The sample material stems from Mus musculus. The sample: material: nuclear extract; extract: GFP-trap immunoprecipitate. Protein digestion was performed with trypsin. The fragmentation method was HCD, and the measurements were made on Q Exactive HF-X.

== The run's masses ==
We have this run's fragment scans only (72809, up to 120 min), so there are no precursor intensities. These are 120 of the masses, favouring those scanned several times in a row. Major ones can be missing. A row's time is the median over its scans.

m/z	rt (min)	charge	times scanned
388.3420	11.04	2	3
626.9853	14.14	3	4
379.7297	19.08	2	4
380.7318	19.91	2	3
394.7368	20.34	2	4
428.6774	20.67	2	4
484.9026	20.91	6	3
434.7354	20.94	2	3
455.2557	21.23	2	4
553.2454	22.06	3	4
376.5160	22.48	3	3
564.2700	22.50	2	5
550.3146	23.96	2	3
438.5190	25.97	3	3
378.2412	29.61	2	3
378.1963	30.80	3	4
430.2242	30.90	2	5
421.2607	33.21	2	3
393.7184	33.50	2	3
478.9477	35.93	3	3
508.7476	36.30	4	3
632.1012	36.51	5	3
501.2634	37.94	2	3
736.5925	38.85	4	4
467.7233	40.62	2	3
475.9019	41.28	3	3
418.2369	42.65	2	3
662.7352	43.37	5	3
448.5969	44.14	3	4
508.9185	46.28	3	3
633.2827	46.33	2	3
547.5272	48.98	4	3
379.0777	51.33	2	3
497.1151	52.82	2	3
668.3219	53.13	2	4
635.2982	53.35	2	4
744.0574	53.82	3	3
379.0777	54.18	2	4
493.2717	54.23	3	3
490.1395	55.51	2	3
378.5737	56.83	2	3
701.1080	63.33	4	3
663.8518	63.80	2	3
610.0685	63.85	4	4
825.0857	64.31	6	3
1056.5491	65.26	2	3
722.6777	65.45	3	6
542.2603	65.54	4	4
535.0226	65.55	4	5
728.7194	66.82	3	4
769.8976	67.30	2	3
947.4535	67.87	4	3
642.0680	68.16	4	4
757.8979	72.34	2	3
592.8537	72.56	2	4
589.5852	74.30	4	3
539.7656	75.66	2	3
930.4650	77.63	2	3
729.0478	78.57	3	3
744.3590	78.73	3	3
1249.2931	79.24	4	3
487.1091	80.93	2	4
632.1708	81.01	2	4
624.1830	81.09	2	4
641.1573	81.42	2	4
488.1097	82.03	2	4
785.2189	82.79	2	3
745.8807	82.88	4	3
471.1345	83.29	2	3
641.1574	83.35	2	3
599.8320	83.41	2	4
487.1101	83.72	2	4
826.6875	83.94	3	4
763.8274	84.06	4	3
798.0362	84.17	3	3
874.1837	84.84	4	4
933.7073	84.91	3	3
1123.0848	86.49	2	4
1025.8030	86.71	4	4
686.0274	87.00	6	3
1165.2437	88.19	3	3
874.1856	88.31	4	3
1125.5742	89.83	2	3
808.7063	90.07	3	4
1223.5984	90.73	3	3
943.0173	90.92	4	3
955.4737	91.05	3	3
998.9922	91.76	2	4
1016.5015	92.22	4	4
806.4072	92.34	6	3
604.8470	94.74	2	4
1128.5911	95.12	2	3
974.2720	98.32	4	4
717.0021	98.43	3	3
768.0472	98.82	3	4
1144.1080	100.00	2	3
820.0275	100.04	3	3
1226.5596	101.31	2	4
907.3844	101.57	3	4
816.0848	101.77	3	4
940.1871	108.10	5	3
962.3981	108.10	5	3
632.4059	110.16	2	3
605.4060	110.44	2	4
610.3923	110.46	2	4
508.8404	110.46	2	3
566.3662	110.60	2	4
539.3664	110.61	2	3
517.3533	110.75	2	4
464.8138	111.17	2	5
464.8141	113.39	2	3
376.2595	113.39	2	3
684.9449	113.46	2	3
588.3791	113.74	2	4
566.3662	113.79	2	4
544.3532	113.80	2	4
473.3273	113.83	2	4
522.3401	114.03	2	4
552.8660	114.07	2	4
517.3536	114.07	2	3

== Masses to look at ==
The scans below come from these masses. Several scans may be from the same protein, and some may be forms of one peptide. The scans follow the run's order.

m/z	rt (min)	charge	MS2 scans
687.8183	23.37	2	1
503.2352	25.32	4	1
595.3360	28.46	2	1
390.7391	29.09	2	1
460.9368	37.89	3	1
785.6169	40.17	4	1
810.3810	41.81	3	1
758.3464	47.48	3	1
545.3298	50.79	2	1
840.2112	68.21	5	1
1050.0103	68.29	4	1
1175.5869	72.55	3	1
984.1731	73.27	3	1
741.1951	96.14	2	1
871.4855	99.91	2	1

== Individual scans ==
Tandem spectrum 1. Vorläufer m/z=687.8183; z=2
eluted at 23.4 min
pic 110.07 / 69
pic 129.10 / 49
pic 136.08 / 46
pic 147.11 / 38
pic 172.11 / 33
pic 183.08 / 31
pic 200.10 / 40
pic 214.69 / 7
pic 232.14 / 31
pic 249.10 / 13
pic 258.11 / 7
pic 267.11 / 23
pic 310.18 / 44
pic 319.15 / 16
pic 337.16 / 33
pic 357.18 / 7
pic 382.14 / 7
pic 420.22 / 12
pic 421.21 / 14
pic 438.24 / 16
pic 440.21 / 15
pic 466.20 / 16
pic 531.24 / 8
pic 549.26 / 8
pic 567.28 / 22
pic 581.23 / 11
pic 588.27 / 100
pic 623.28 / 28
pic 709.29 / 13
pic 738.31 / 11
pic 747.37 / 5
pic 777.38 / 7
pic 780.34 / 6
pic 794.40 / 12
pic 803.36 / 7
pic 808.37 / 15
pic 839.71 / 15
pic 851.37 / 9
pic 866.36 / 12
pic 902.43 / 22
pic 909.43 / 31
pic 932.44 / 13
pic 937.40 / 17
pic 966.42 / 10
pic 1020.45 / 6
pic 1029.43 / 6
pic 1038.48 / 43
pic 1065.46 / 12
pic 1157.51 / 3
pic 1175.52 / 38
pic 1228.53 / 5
First choice: AQHEDQVEQYK (confidence 99%)
Source protein: Prelamin-A/C (Lmna, P48678)
Annotation: [(147.11, "y1"), (310.18, "y2"), (438.24, "y3"), (567.28, "y4"), (794.40, "y6"), (909.43, "y7"), (1038.48, "y8"), (1175.52, "y9"), (588.27, "y9(2+)"), (200.10, "b2"), (337.16, "b3"), (466.20, "b4"), (581.23, "b5"), (709.29, "b6"), (937.40, "b8"), (1065.46, "b9"), (1228.53, "b10"), (129.10, "y1-18"), (420.22, "y3-18"), (421.21, "y3-17"), (549.26, "y4-18"), (777.38, "y6-17"), (1020.45, "y8-18"), (1157.51, "y9-18"), (183.08, "b2-17"), (319.15, "b3-18"), (172.11, "a2"), (249.10, "internal HE-18"), (258.11, "internal EQ"), (267.11, "internal HE"), (357.18, "internal QVE"), (382.14, "internal HED"), (110.07, "immonium H"), (136.08, "immonium Y")]

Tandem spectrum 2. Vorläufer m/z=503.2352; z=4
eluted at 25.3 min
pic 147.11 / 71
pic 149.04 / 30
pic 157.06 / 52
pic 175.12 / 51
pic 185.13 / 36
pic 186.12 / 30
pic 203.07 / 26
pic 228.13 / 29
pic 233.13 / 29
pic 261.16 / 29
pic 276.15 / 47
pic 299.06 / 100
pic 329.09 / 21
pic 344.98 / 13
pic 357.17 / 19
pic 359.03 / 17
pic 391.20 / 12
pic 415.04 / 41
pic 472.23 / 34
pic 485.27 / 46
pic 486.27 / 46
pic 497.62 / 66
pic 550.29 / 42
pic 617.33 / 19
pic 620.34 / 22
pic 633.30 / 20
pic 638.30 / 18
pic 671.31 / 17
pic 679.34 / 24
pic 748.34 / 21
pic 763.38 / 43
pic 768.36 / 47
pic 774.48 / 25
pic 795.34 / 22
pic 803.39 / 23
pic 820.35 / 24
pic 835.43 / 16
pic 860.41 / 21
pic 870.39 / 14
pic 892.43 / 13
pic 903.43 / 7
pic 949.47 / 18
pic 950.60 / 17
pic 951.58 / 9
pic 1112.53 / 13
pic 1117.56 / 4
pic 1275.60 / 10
First choice: SDSGKPYYYNSQTKESR (confidence 99%)
Source protein: Pre-mRNA-processing factor 40 homolog A (Prpf40a, Q9R1C7)
Annotation: [(175.12, "y1"), (391.20, "y3"), (620.34, "y5"), (835.43, "y7"), (949.47, "y8"), (1112.53, "y9"), (1275.60, "y10"), (638.30, "y10(2+)"), (768.36, "y12(2+)"), (203.07, "b2")]

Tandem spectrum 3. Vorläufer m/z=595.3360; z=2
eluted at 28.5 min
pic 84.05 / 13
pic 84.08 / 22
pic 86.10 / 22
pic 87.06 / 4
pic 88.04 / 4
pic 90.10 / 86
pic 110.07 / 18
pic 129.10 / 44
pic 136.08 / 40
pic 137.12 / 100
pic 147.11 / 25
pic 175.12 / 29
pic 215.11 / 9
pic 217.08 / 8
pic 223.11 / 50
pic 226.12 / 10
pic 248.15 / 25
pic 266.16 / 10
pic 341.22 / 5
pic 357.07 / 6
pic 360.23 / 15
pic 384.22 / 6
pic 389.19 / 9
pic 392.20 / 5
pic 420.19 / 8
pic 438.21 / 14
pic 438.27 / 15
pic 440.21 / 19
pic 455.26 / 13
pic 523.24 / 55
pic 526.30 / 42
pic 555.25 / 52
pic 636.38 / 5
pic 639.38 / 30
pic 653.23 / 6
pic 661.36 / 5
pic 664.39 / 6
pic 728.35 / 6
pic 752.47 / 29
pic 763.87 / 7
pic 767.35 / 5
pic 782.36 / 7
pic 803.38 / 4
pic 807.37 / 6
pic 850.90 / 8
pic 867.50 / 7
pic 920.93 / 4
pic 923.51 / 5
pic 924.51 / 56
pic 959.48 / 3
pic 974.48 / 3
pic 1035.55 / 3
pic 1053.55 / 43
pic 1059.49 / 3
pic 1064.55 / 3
First choice: K[Label:13C(6)15N(2)]EGDLLAAQAR[Label:13C(6)15N(4)] (confidence 99%)
Source protein: Prelamin-A/C (Lmna, P48678)
Annotation: [(384.22, "y3"), (455.26, "y4"), (526.30, "y5"), (639.38, "y6"), (752.47, "y7"), (867.50, "y8"), (924.51, "y9"), (1053.55, "y10"), (266.16, "b2"), (438.21, "b4"), (1035.55, "y10-18"), (248.15, "b2-18"), (84.05, "immonium E-18"), (86.10, "immonium L/I"), (88.04, "immonium D")]

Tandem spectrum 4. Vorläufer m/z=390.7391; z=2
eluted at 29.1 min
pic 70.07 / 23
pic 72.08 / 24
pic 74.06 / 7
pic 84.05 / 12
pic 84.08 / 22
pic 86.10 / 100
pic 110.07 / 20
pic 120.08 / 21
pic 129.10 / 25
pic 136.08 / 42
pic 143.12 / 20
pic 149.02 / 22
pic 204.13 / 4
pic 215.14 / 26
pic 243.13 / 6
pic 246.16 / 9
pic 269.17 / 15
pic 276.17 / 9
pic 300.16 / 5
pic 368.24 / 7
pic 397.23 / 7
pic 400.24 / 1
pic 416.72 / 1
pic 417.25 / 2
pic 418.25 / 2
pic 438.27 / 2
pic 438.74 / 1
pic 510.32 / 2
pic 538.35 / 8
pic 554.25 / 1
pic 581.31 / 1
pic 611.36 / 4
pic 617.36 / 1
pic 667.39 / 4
First choice: LEGIVNK[Label:13C(6)15N(2)] (confidence 70%); alternatively other (confidence 30%)
Source protein: 26S proteasome non-ATPase regulatory subunit 1 (Psmd1, Q3TXS7), if the peptide is right
Annotation: [(269.17, "y2"), (368.24, "y3"), (538.35, "y5"), (667.39, "y6"), (243.13, "b2"), (300.16, "b3"), (215.14, "a2"), (72.08, "immonium V"), (84.05, "immonium E-18"), (86.10, "immonium L/I")]

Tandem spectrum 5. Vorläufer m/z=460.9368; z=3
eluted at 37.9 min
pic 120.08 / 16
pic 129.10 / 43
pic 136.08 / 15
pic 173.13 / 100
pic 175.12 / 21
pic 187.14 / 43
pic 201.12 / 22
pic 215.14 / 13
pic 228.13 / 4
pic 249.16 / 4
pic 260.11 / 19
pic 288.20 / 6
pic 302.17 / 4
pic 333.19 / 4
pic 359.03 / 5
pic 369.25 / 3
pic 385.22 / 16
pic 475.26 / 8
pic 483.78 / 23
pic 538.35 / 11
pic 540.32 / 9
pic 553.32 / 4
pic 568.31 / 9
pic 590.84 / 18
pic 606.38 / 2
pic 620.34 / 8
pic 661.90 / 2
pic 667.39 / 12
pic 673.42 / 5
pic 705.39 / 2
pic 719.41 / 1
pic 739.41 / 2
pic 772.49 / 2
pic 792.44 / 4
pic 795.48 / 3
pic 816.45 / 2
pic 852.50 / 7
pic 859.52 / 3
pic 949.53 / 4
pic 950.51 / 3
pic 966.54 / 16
First choice: SLTINGKEHLLR (confidence 99%)
Source protein: Isoform B of DnaJ homolog subfamily B member 6 (Dnajb6, O54946-2)
Annotation: [(175.12, "y1"), (288.20, "y2"), (538.35, "y4"), (667.39, "y5"), (795.48, "y6"), (852.50, "y7"), (966.54, "y8"), (483.78, "y8(2+)"), (540.32, "y9(2+)"), (590.84, "y10(2+)"), (201.12, "b2"), (302.17, "b3"), (949.53, "y8-17"), (475.26, "y8-17(2+)"), (568.31, "b6-18"), (173.13, "a2"), (187.14, "internal LT-28"), (215.14, "internal LT"), (228.13, "internal IN")]

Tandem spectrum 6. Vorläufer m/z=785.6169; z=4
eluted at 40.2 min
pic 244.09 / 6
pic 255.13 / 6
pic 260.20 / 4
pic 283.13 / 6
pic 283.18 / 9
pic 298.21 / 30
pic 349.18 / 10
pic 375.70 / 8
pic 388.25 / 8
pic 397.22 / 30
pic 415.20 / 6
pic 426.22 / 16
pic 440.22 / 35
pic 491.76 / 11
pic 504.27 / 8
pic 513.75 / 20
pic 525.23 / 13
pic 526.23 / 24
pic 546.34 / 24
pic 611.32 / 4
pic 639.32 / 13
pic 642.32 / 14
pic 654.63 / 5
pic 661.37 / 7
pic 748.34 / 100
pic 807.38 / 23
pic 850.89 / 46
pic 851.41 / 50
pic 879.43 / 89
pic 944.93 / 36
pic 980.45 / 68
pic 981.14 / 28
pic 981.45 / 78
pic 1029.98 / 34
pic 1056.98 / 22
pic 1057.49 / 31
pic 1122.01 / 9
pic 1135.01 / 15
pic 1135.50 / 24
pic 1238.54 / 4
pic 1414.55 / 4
First choice: not identified

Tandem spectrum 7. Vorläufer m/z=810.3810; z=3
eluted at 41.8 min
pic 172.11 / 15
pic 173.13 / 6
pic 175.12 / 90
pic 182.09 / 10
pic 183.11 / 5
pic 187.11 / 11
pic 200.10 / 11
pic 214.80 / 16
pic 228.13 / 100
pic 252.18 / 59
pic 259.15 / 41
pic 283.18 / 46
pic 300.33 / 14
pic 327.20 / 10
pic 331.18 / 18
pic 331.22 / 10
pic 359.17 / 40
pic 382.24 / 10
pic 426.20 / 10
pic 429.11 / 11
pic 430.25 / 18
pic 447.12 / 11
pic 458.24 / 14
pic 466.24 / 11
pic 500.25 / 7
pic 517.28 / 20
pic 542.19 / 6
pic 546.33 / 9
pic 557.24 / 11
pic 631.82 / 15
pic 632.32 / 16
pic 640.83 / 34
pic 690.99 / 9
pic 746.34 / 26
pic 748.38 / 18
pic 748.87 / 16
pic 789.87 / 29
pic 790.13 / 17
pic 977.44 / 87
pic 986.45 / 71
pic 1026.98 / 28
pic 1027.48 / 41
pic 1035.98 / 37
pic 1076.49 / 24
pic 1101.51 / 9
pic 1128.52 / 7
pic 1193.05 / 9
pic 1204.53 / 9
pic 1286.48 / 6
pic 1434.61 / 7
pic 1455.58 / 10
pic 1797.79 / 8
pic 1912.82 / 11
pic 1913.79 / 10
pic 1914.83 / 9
First choice: GGLMVSEMESQPPSRGPGDGERR (confidence 90%)
Source protein: Pre-mRNA-processing factor 40 homolog A (Prpf40a, Q9R1C7)
Annotation: [(175.12, "y1"), (331.22, "y2"), (517.28, "y4"), (259.15, "y4(2+)"), (632.32, "y5"), (500.25, "y9(2+)"), (640.83, "y12(2+)"), (748.38, "y14(2+)"), (986.45, "y18(2+)"), (1035.98, "y19(2+)"), (1101.51, "y20(2+)"), (228.13, "b3"), (359.17, "b4"), (458.24, "b5"), (1912.82, "b19"), (631.82, "y12-18(2+)"), (977.44, "y18-18(2+)"), (1026.98, "y19-18(2+)"), (1027.48, "y19-17(2+)"), (331.18, "a4"), (430.25, "a5"), (187.11, "internal VS")]

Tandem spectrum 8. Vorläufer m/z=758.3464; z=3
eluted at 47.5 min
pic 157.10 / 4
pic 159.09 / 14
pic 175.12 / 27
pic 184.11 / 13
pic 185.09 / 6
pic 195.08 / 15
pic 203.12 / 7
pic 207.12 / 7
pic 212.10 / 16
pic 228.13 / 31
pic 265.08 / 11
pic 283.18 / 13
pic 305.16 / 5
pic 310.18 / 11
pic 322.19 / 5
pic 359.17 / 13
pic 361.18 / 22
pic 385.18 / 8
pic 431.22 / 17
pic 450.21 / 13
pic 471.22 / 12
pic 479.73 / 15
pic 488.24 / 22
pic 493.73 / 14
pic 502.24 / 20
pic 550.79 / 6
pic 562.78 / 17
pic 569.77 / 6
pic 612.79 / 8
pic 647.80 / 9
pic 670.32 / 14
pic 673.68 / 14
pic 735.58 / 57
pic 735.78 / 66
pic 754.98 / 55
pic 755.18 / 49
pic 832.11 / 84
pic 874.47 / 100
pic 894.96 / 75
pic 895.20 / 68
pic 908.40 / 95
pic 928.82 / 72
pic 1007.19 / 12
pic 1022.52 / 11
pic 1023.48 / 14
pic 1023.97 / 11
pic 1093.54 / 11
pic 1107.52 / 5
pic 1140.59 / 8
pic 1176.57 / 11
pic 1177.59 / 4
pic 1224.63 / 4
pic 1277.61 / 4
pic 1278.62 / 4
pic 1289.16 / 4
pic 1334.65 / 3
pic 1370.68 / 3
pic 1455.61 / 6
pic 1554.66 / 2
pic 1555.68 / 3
Compared with scan 7, the neutral mass is about 156.10 Da lighter. The peaks in common include that scan's b3, b4 and y1. Moved by the same mass, divided by the ion's charge: that scan's y4 to 361.18 (y3 here), y12(2+) to 562.78 (y11(2+) here), y14(2+) to 670.32 (y13(2+) here), y18(2+) to 908.40 (y17(2+) here).
First choice: GGLMVSEMESQPPSRGPGDGER (confidence 90%)
Source protein: Pre-mRNA-processing factor 40 homolog A (Prpf40a, Q9R1C7)
Annotation: [(175.12, "y1"), (361.18, "y3"), (562.78, "y11(2+)"), (670.32, "y13(2+)"), (908.40, "y17(2+)"), (228.13, "b3"), (359.17, "b4"), (1107.52, "y11-17")]

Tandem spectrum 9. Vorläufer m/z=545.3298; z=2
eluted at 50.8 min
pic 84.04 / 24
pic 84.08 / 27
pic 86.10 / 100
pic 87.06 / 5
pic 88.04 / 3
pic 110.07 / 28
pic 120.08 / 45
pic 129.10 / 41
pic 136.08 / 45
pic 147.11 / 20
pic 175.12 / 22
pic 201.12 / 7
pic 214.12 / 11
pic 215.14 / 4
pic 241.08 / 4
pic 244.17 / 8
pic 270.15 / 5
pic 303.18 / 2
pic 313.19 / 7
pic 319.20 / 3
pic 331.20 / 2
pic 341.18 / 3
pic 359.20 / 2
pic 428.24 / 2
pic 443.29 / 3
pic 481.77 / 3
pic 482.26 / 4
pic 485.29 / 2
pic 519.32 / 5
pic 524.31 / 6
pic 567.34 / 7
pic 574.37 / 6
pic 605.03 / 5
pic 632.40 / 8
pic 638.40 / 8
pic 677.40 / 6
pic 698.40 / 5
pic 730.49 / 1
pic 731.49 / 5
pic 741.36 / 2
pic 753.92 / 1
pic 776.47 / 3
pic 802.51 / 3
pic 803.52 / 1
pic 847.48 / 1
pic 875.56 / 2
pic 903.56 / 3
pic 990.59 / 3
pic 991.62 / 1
First choice: VSTAVLSITAK (confidence 99%)
Source protein: 26S proteasome non-ATPase regulatory subunit 1 (Psmd1, Q3TXS7)
Annotation: [(147.11, "y1"), (319.20, "y3"), (519.32, "y5"), (632.40, "y6"), (802.51, "y8"), (903.56, "y9"), (990.59, "y10"), (359.20, "b4"), (129.10, "y1-18"), (201.12, "y2-17"), (270.15, "b3-18"), (341.18, "b4-18"), (331.20, "a4"), (84.08, "immonium K-17"), (86.10, "immonium L/I")]

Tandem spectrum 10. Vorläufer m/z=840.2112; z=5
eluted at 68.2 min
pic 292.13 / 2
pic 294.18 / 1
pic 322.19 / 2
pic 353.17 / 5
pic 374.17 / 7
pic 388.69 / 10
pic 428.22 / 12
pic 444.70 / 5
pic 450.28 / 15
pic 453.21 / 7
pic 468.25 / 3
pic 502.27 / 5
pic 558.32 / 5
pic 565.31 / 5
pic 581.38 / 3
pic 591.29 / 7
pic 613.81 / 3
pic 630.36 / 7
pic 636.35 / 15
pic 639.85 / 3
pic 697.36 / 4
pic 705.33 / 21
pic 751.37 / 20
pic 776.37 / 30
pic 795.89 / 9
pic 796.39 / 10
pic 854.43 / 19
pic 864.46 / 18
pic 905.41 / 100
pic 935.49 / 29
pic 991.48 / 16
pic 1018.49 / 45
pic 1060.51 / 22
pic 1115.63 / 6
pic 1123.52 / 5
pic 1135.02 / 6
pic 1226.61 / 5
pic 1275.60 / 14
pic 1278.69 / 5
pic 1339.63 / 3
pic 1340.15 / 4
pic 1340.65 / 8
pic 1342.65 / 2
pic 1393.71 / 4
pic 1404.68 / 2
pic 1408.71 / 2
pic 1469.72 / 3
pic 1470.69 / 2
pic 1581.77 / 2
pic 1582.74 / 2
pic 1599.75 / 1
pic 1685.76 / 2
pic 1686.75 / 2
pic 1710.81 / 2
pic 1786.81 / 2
First choice: RGVDYNAEIPFEKKPALGFYDTSEENYQALDADFRK (confidence 99%)
Source protein: Cell division cycle 5-like protein (Cdc5l, Q6A068)
Annotation: [(450.28, "y3"), (565.31, "y4"), (636.35, "y5"), (751.37, "y6"), (864.46, "y7"), (935.49, "y8"), (468.25, "y8(2+)"), (1226.61, "y10"), (613.81, "y10(2+)"), (1340.65, "y11"), (1685.76, "y14"), (1786.81, "y15"), (1135.02, "y19(2+)"), (1275.60, "y22(2+)"), (1060.51, "y27(3+)"), (428.22, "b4"), (591.29, "b5"), (705.33, "b6"), (353.17, "b6(2+)"), (776.37, "b7"), (388.69, "b7(2+)"), (905.41, "b8"), (453.21, "b8(2+)"), (1018.49, "b9"), (1581.77, "y27-17(2+)"), (444.70, "b8-17(2+)"), (292.13, "internal YQ"), (374.17, "internal PFE"), (502.27, "internal PFEK"), (630.36, "internal PFEKK"), (1686.75, "y14 iso1")]

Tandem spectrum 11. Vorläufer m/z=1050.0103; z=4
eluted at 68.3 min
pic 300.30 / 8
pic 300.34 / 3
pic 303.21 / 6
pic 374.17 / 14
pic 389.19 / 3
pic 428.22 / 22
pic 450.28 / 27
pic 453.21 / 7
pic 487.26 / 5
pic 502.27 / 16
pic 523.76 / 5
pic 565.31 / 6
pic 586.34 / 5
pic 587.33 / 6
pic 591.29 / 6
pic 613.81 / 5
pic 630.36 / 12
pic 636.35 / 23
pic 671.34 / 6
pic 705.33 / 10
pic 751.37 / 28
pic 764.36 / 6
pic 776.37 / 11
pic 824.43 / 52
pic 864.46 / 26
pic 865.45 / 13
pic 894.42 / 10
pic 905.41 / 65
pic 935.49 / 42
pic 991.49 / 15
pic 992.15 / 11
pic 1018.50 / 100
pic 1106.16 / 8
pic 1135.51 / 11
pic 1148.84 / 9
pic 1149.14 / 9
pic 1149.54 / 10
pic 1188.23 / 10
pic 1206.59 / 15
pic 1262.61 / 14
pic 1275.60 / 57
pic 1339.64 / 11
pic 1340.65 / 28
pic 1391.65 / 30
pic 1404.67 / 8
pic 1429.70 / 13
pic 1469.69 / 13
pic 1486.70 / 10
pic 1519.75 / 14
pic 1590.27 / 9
The same neutral mass as scan 10, at another charge and at about the same time. The peaks in common include that scan's y4, y5, y6, y7, y8, y10(2+), y11 and y22(2+).
First choice: RGVDYNAEIPFEKKPALGFYDTSEENYQALDADFRK (confidence 99%)
Source protein: Cell division cycle 5-like protein (Cdc5l, Q6A068)
Annotation: [(303.21, "y2"), (450.28, "y3"), (565.31, "y4"), (636.35, "y5"), (751.37, "y6"), (864.46, "y7"), (935.49, "y8"), (613.81, "y10(2+)"), (1340.65, "y11"), (1469.69, "y12"), (1275.60, "y22(2+)"), (1339.64, "y23(2+)"), (1590.27, "y27(2+)"), (428.22, "b4"), (591.29, "b5"), (705.33, "b6"), (776.37, "b7"), (905.41, "b8"), (453.21, "b8(2+)"), (1018.50, "b9"), (1262.61, "b11"), (1391.65, "b12"), (1519.75, "b13"), (824.43, "b14(2+)"), (1149.54, "b30(3+)"), (523.76, "y9-17(2+)"), (374.17, "internal PFE"), (487.26, "internal EIPF"), (502.27, "internal PFEK"), (630.36, "internal PFEKK")]

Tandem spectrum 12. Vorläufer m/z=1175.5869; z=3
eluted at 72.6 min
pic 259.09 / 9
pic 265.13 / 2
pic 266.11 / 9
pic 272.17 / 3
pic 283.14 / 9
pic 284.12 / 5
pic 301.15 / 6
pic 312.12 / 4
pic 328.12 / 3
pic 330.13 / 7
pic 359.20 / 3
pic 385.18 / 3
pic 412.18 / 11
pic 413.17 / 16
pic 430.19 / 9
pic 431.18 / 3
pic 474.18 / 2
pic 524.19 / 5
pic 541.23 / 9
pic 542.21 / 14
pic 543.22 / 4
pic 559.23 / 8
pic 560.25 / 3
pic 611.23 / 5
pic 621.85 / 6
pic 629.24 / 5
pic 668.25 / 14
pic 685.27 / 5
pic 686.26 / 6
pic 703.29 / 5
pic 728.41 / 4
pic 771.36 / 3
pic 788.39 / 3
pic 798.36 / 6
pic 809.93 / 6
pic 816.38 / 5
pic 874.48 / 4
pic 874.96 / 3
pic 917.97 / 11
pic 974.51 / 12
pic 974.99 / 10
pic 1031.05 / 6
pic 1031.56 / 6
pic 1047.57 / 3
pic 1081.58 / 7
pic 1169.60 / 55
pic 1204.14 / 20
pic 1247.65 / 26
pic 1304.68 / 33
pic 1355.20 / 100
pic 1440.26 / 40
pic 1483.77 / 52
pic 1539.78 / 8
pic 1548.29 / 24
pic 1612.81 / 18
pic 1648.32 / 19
First choice: QTAEESGITNSASSTLLSEYNVTNNSIALRTPR (confidence 99%)
Source protein: Cell division cycle 5-like protein (Cdc5l, Q6A068)
Annotation: [(272.17, "y2"), (621.85, "y11(2+)"), (728.41, "y13(2+)"), (809.93, "y14(2+)"), (917.97, "y16(2+)"), (974.51, "y17(2+)"), (1031.05, "y18(2+)"), (1081.58, "y19(2+)"), (1204.14, "y22(2+)"), (1247.65, "y23(2+)"), (1304.68, "y24(2+)"), (1355.20, "y25(2+)"), (1440.26, "y27(2+)"), (1483.77, "y28(2+)"), (1548.29, "y29(2+)"), (1612.81, "y30(2+)"), (1648.32, "y31(2+)"), (301.15, "b3"), (430.19, "b4"), (559.23, "b5"), (703.29, "b7"), (816.38, "b8"), (1539.78, "y29-17(2+)"), (283.14, "b3-18"), (284.12, "b3-17"), (412.18, "b4-18"), (413.17, "b4-17"), (541.23, "b5-18"), (542.21, "b5-17"), (629.24, "b6-17"), (685.27, "b7-18"), (686.26, "b7-17"), (798.36, "b8-18"), (788.39, "a8"), (1169.60, "parent-18(3+)"), (259.09, "internal EE"), (312.12, "internal AEE-18"), (330.13, "internal AEE"), (359.20, "internal SGIT")]

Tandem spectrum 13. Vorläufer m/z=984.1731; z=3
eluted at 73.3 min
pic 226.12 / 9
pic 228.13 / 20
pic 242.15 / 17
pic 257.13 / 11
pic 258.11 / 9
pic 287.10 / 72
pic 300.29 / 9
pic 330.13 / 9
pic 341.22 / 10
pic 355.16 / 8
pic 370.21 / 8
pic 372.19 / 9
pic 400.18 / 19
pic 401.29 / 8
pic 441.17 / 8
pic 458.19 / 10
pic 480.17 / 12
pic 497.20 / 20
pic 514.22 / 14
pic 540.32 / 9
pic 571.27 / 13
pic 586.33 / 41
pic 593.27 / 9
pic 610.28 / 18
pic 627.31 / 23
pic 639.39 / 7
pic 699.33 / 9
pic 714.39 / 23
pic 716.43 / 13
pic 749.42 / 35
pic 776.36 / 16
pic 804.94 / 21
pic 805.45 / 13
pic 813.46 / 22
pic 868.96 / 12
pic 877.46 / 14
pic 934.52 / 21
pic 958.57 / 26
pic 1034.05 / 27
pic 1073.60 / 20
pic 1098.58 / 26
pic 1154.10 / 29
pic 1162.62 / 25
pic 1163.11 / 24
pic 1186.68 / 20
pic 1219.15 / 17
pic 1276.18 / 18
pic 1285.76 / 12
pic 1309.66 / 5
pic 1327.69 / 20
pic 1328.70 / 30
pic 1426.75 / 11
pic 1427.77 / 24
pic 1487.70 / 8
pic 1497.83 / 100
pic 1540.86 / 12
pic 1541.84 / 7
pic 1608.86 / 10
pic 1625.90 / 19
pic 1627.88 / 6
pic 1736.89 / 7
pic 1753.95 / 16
First choice: NGDINLQEAEIQQPDVLDNKESVILR (confidence 99%)
Source protein: Rho GTPase-activating protein 21 (Arhgap21, Q6DFV3)
Annotation: [(401.29, "y3"), (716.43, "y6"), (958.57, "y8"), (1073.60, "y9"), (1186.68, "y10"), (1285.76, "y11"), (1497.83, "y13"), (749.42, "y13(2+)"), (1625.90, "y14"), (813.46, "y14(2+)"), (1753.95, "y15"), (877.46, "y15(2+)"), (1034.05, "y18(2+)"), (1098.58, "y19(2+)"), (1162.62, "y20(2+)"), (1219.15, "y21(2+)"), (1276.18, "y22(2+)"), (287.10, "b3"), (400.18, "b4"), (514.22, "b5"), (627.31, "b6"), (1608.86, "y14-17"), (804.94, "y14-17(2+)"), (1736.89, "y15-17"), (868.96, "y15-17(2+)"), (1154.10, "y20-17(2+)"), (497.20, "b5-17"), (610.28, "b6-17"), (372.19, "a4"), (226.12, "internal QP"), (228.13, "internal IN"), (242.15, "internal LQ"), (257.13, "internal QQ"), (258.11, "internal QE"), (330.13, "internal EAE"), (341.22, "internal INL"), (370.21, "internal IQQ"), (458.19, "internal QEAE")]

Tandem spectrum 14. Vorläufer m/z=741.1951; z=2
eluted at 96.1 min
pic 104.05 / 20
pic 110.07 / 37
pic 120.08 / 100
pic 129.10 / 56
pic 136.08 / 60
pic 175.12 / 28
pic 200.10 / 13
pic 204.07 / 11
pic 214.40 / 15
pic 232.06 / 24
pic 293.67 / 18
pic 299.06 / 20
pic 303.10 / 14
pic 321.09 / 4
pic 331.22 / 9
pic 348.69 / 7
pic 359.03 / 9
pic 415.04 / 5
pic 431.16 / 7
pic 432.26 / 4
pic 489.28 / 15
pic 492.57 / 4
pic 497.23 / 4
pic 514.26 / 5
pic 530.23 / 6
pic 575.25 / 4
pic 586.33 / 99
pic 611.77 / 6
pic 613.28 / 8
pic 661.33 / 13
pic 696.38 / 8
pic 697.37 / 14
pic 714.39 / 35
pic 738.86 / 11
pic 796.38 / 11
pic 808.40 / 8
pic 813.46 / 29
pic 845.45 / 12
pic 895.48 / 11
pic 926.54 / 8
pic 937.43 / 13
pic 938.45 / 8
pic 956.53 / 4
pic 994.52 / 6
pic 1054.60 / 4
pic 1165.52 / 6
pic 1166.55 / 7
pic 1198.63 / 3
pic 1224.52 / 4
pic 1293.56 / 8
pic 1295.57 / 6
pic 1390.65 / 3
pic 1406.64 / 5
First choice: unassigned

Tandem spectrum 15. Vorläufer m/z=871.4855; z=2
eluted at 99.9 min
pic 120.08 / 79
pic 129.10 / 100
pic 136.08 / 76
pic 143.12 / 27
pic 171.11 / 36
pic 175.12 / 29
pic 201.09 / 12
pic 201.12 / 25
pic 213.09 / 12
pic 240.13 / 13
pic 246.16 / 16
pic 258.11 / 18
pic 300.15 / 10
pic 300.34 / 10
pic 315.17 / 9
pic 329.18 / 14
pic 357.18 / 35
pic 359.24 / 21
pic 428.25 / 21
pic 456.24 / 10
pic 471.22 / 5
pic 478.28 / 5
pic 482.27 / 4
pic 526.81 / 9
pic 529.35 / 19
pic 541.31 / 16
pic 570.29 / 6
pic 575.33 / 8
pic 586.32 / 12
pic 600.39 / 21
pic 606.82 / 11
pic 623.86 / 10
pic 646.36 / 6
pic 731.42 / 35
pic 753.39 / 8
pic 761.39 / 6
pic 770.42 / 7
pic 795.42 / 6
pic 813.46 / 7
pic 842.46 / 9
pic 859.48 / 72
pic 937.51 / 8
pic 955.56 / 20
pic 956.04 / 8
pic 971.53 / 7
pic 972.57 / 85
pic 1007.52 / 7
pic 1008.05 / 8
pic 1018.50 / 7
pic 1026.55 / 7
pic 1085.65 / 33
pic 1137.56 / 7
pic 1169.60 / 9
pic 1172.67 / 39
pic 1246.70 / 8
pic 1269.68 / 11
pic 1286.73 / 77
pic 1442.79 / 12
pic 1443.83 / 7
First choice: VAEGVNSLLQMAGLLAR (confidence 99%)
Source protein: Replication factor C subunit 2 (Rfc2, Q9WUK4)
Annotation: [(175.12, "y1"), (246.16, "y2"), (359.24, "y3"), (529.35, "y5"), (600.39, "y6"), (731.42, "y7"), (859.48, "y8"), (972.57, "y9"), (1085.65, "y10"), (1172.67, "y11"), (1286.73, "y12"), (171.11, "b2"), (300.15, "b3"), (357.18, "b4"), (456.24, "b5"), (570.29, "b6"), (770.42, "b8"), (842.46, "y8-17"), (955.56, "y9-17"), (478.28, "y9-17(2+)"), (1269.68, "y12-17"), (753.39, "b8-17"), (143.12, "a2"), (329.18, "a4"), (428.25, "a5"), (201.09, "internal AE"), (201.12, "internal SL"), (258.11, "internal AEG"), (315.17, "internal NSL")]

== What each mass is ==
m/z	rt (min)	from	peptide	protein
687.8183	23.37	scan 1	AQHEDQVEQYK	Lmna
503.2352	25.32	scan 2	SDSGKPYYYNSQTKESR	Prpf40a
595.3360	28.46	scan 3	K[Label:13C(6)15N(2)]EGDLLAAQAR[Label:13C(6)15N(4)]	Lmna
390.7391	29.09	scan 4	LEGIVNK[Label:13C(6)15N(2)] (uncertain)	Psmd1, if the peptide is right
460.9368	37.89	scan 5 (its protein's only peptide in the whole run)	SLTINGKEHLLR	Dnajb6 (rests on one peptide)
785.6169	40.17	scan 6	unassigned	-
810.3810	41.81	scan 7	GGLMVSEMESQPPSRGPGDGERR	Prpf40a
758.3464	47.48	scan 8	GGLMVSEMESQPPSRGPGDGER	Prpf40a
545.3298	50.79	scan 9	VSTAVLSITAK	Psmd1
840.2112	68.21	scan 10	RGVDYNAEIPFEKKPALGFYDTSEENYQALDADFRK	Cdc5l
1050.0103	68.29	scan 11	RGVDYNAEIPFEKKPALGFYDTSEENYQALDADFRK	Cdc5l
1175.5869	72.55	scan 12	QTAEESGITNSASSTLLSEYNVTNNSIALRTPR	Cdc5l
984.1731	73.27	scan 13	NGDINLQEAEIQQPDVLDNKESVILR	Arhgap21
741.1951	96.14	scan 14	unassigned	-
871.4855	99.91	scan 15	VAEGVNSLLQMAGLLAR	Rfc2

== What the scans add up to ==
- Scans 1 and 3: 2 peptides of Prelamin-A/C (Lmna, P48678). These scans cover residues 123-133 and 250-260 of its 665 residues.
- Scans 2, 7 and 8: 3 peptides of Pre-mRNA-processing factor 40 homolog A (Prpf40a, Q9R1C7). These scans cover residues 10-32 and 192-208 of its 953 residues.
- Scans 10, 11 and 12: 2 peptides of Cell division cycle 5-like protein (Cdc5l, Q6A068). These scans cover residues 206-241 and 322-354 of its 802 residues.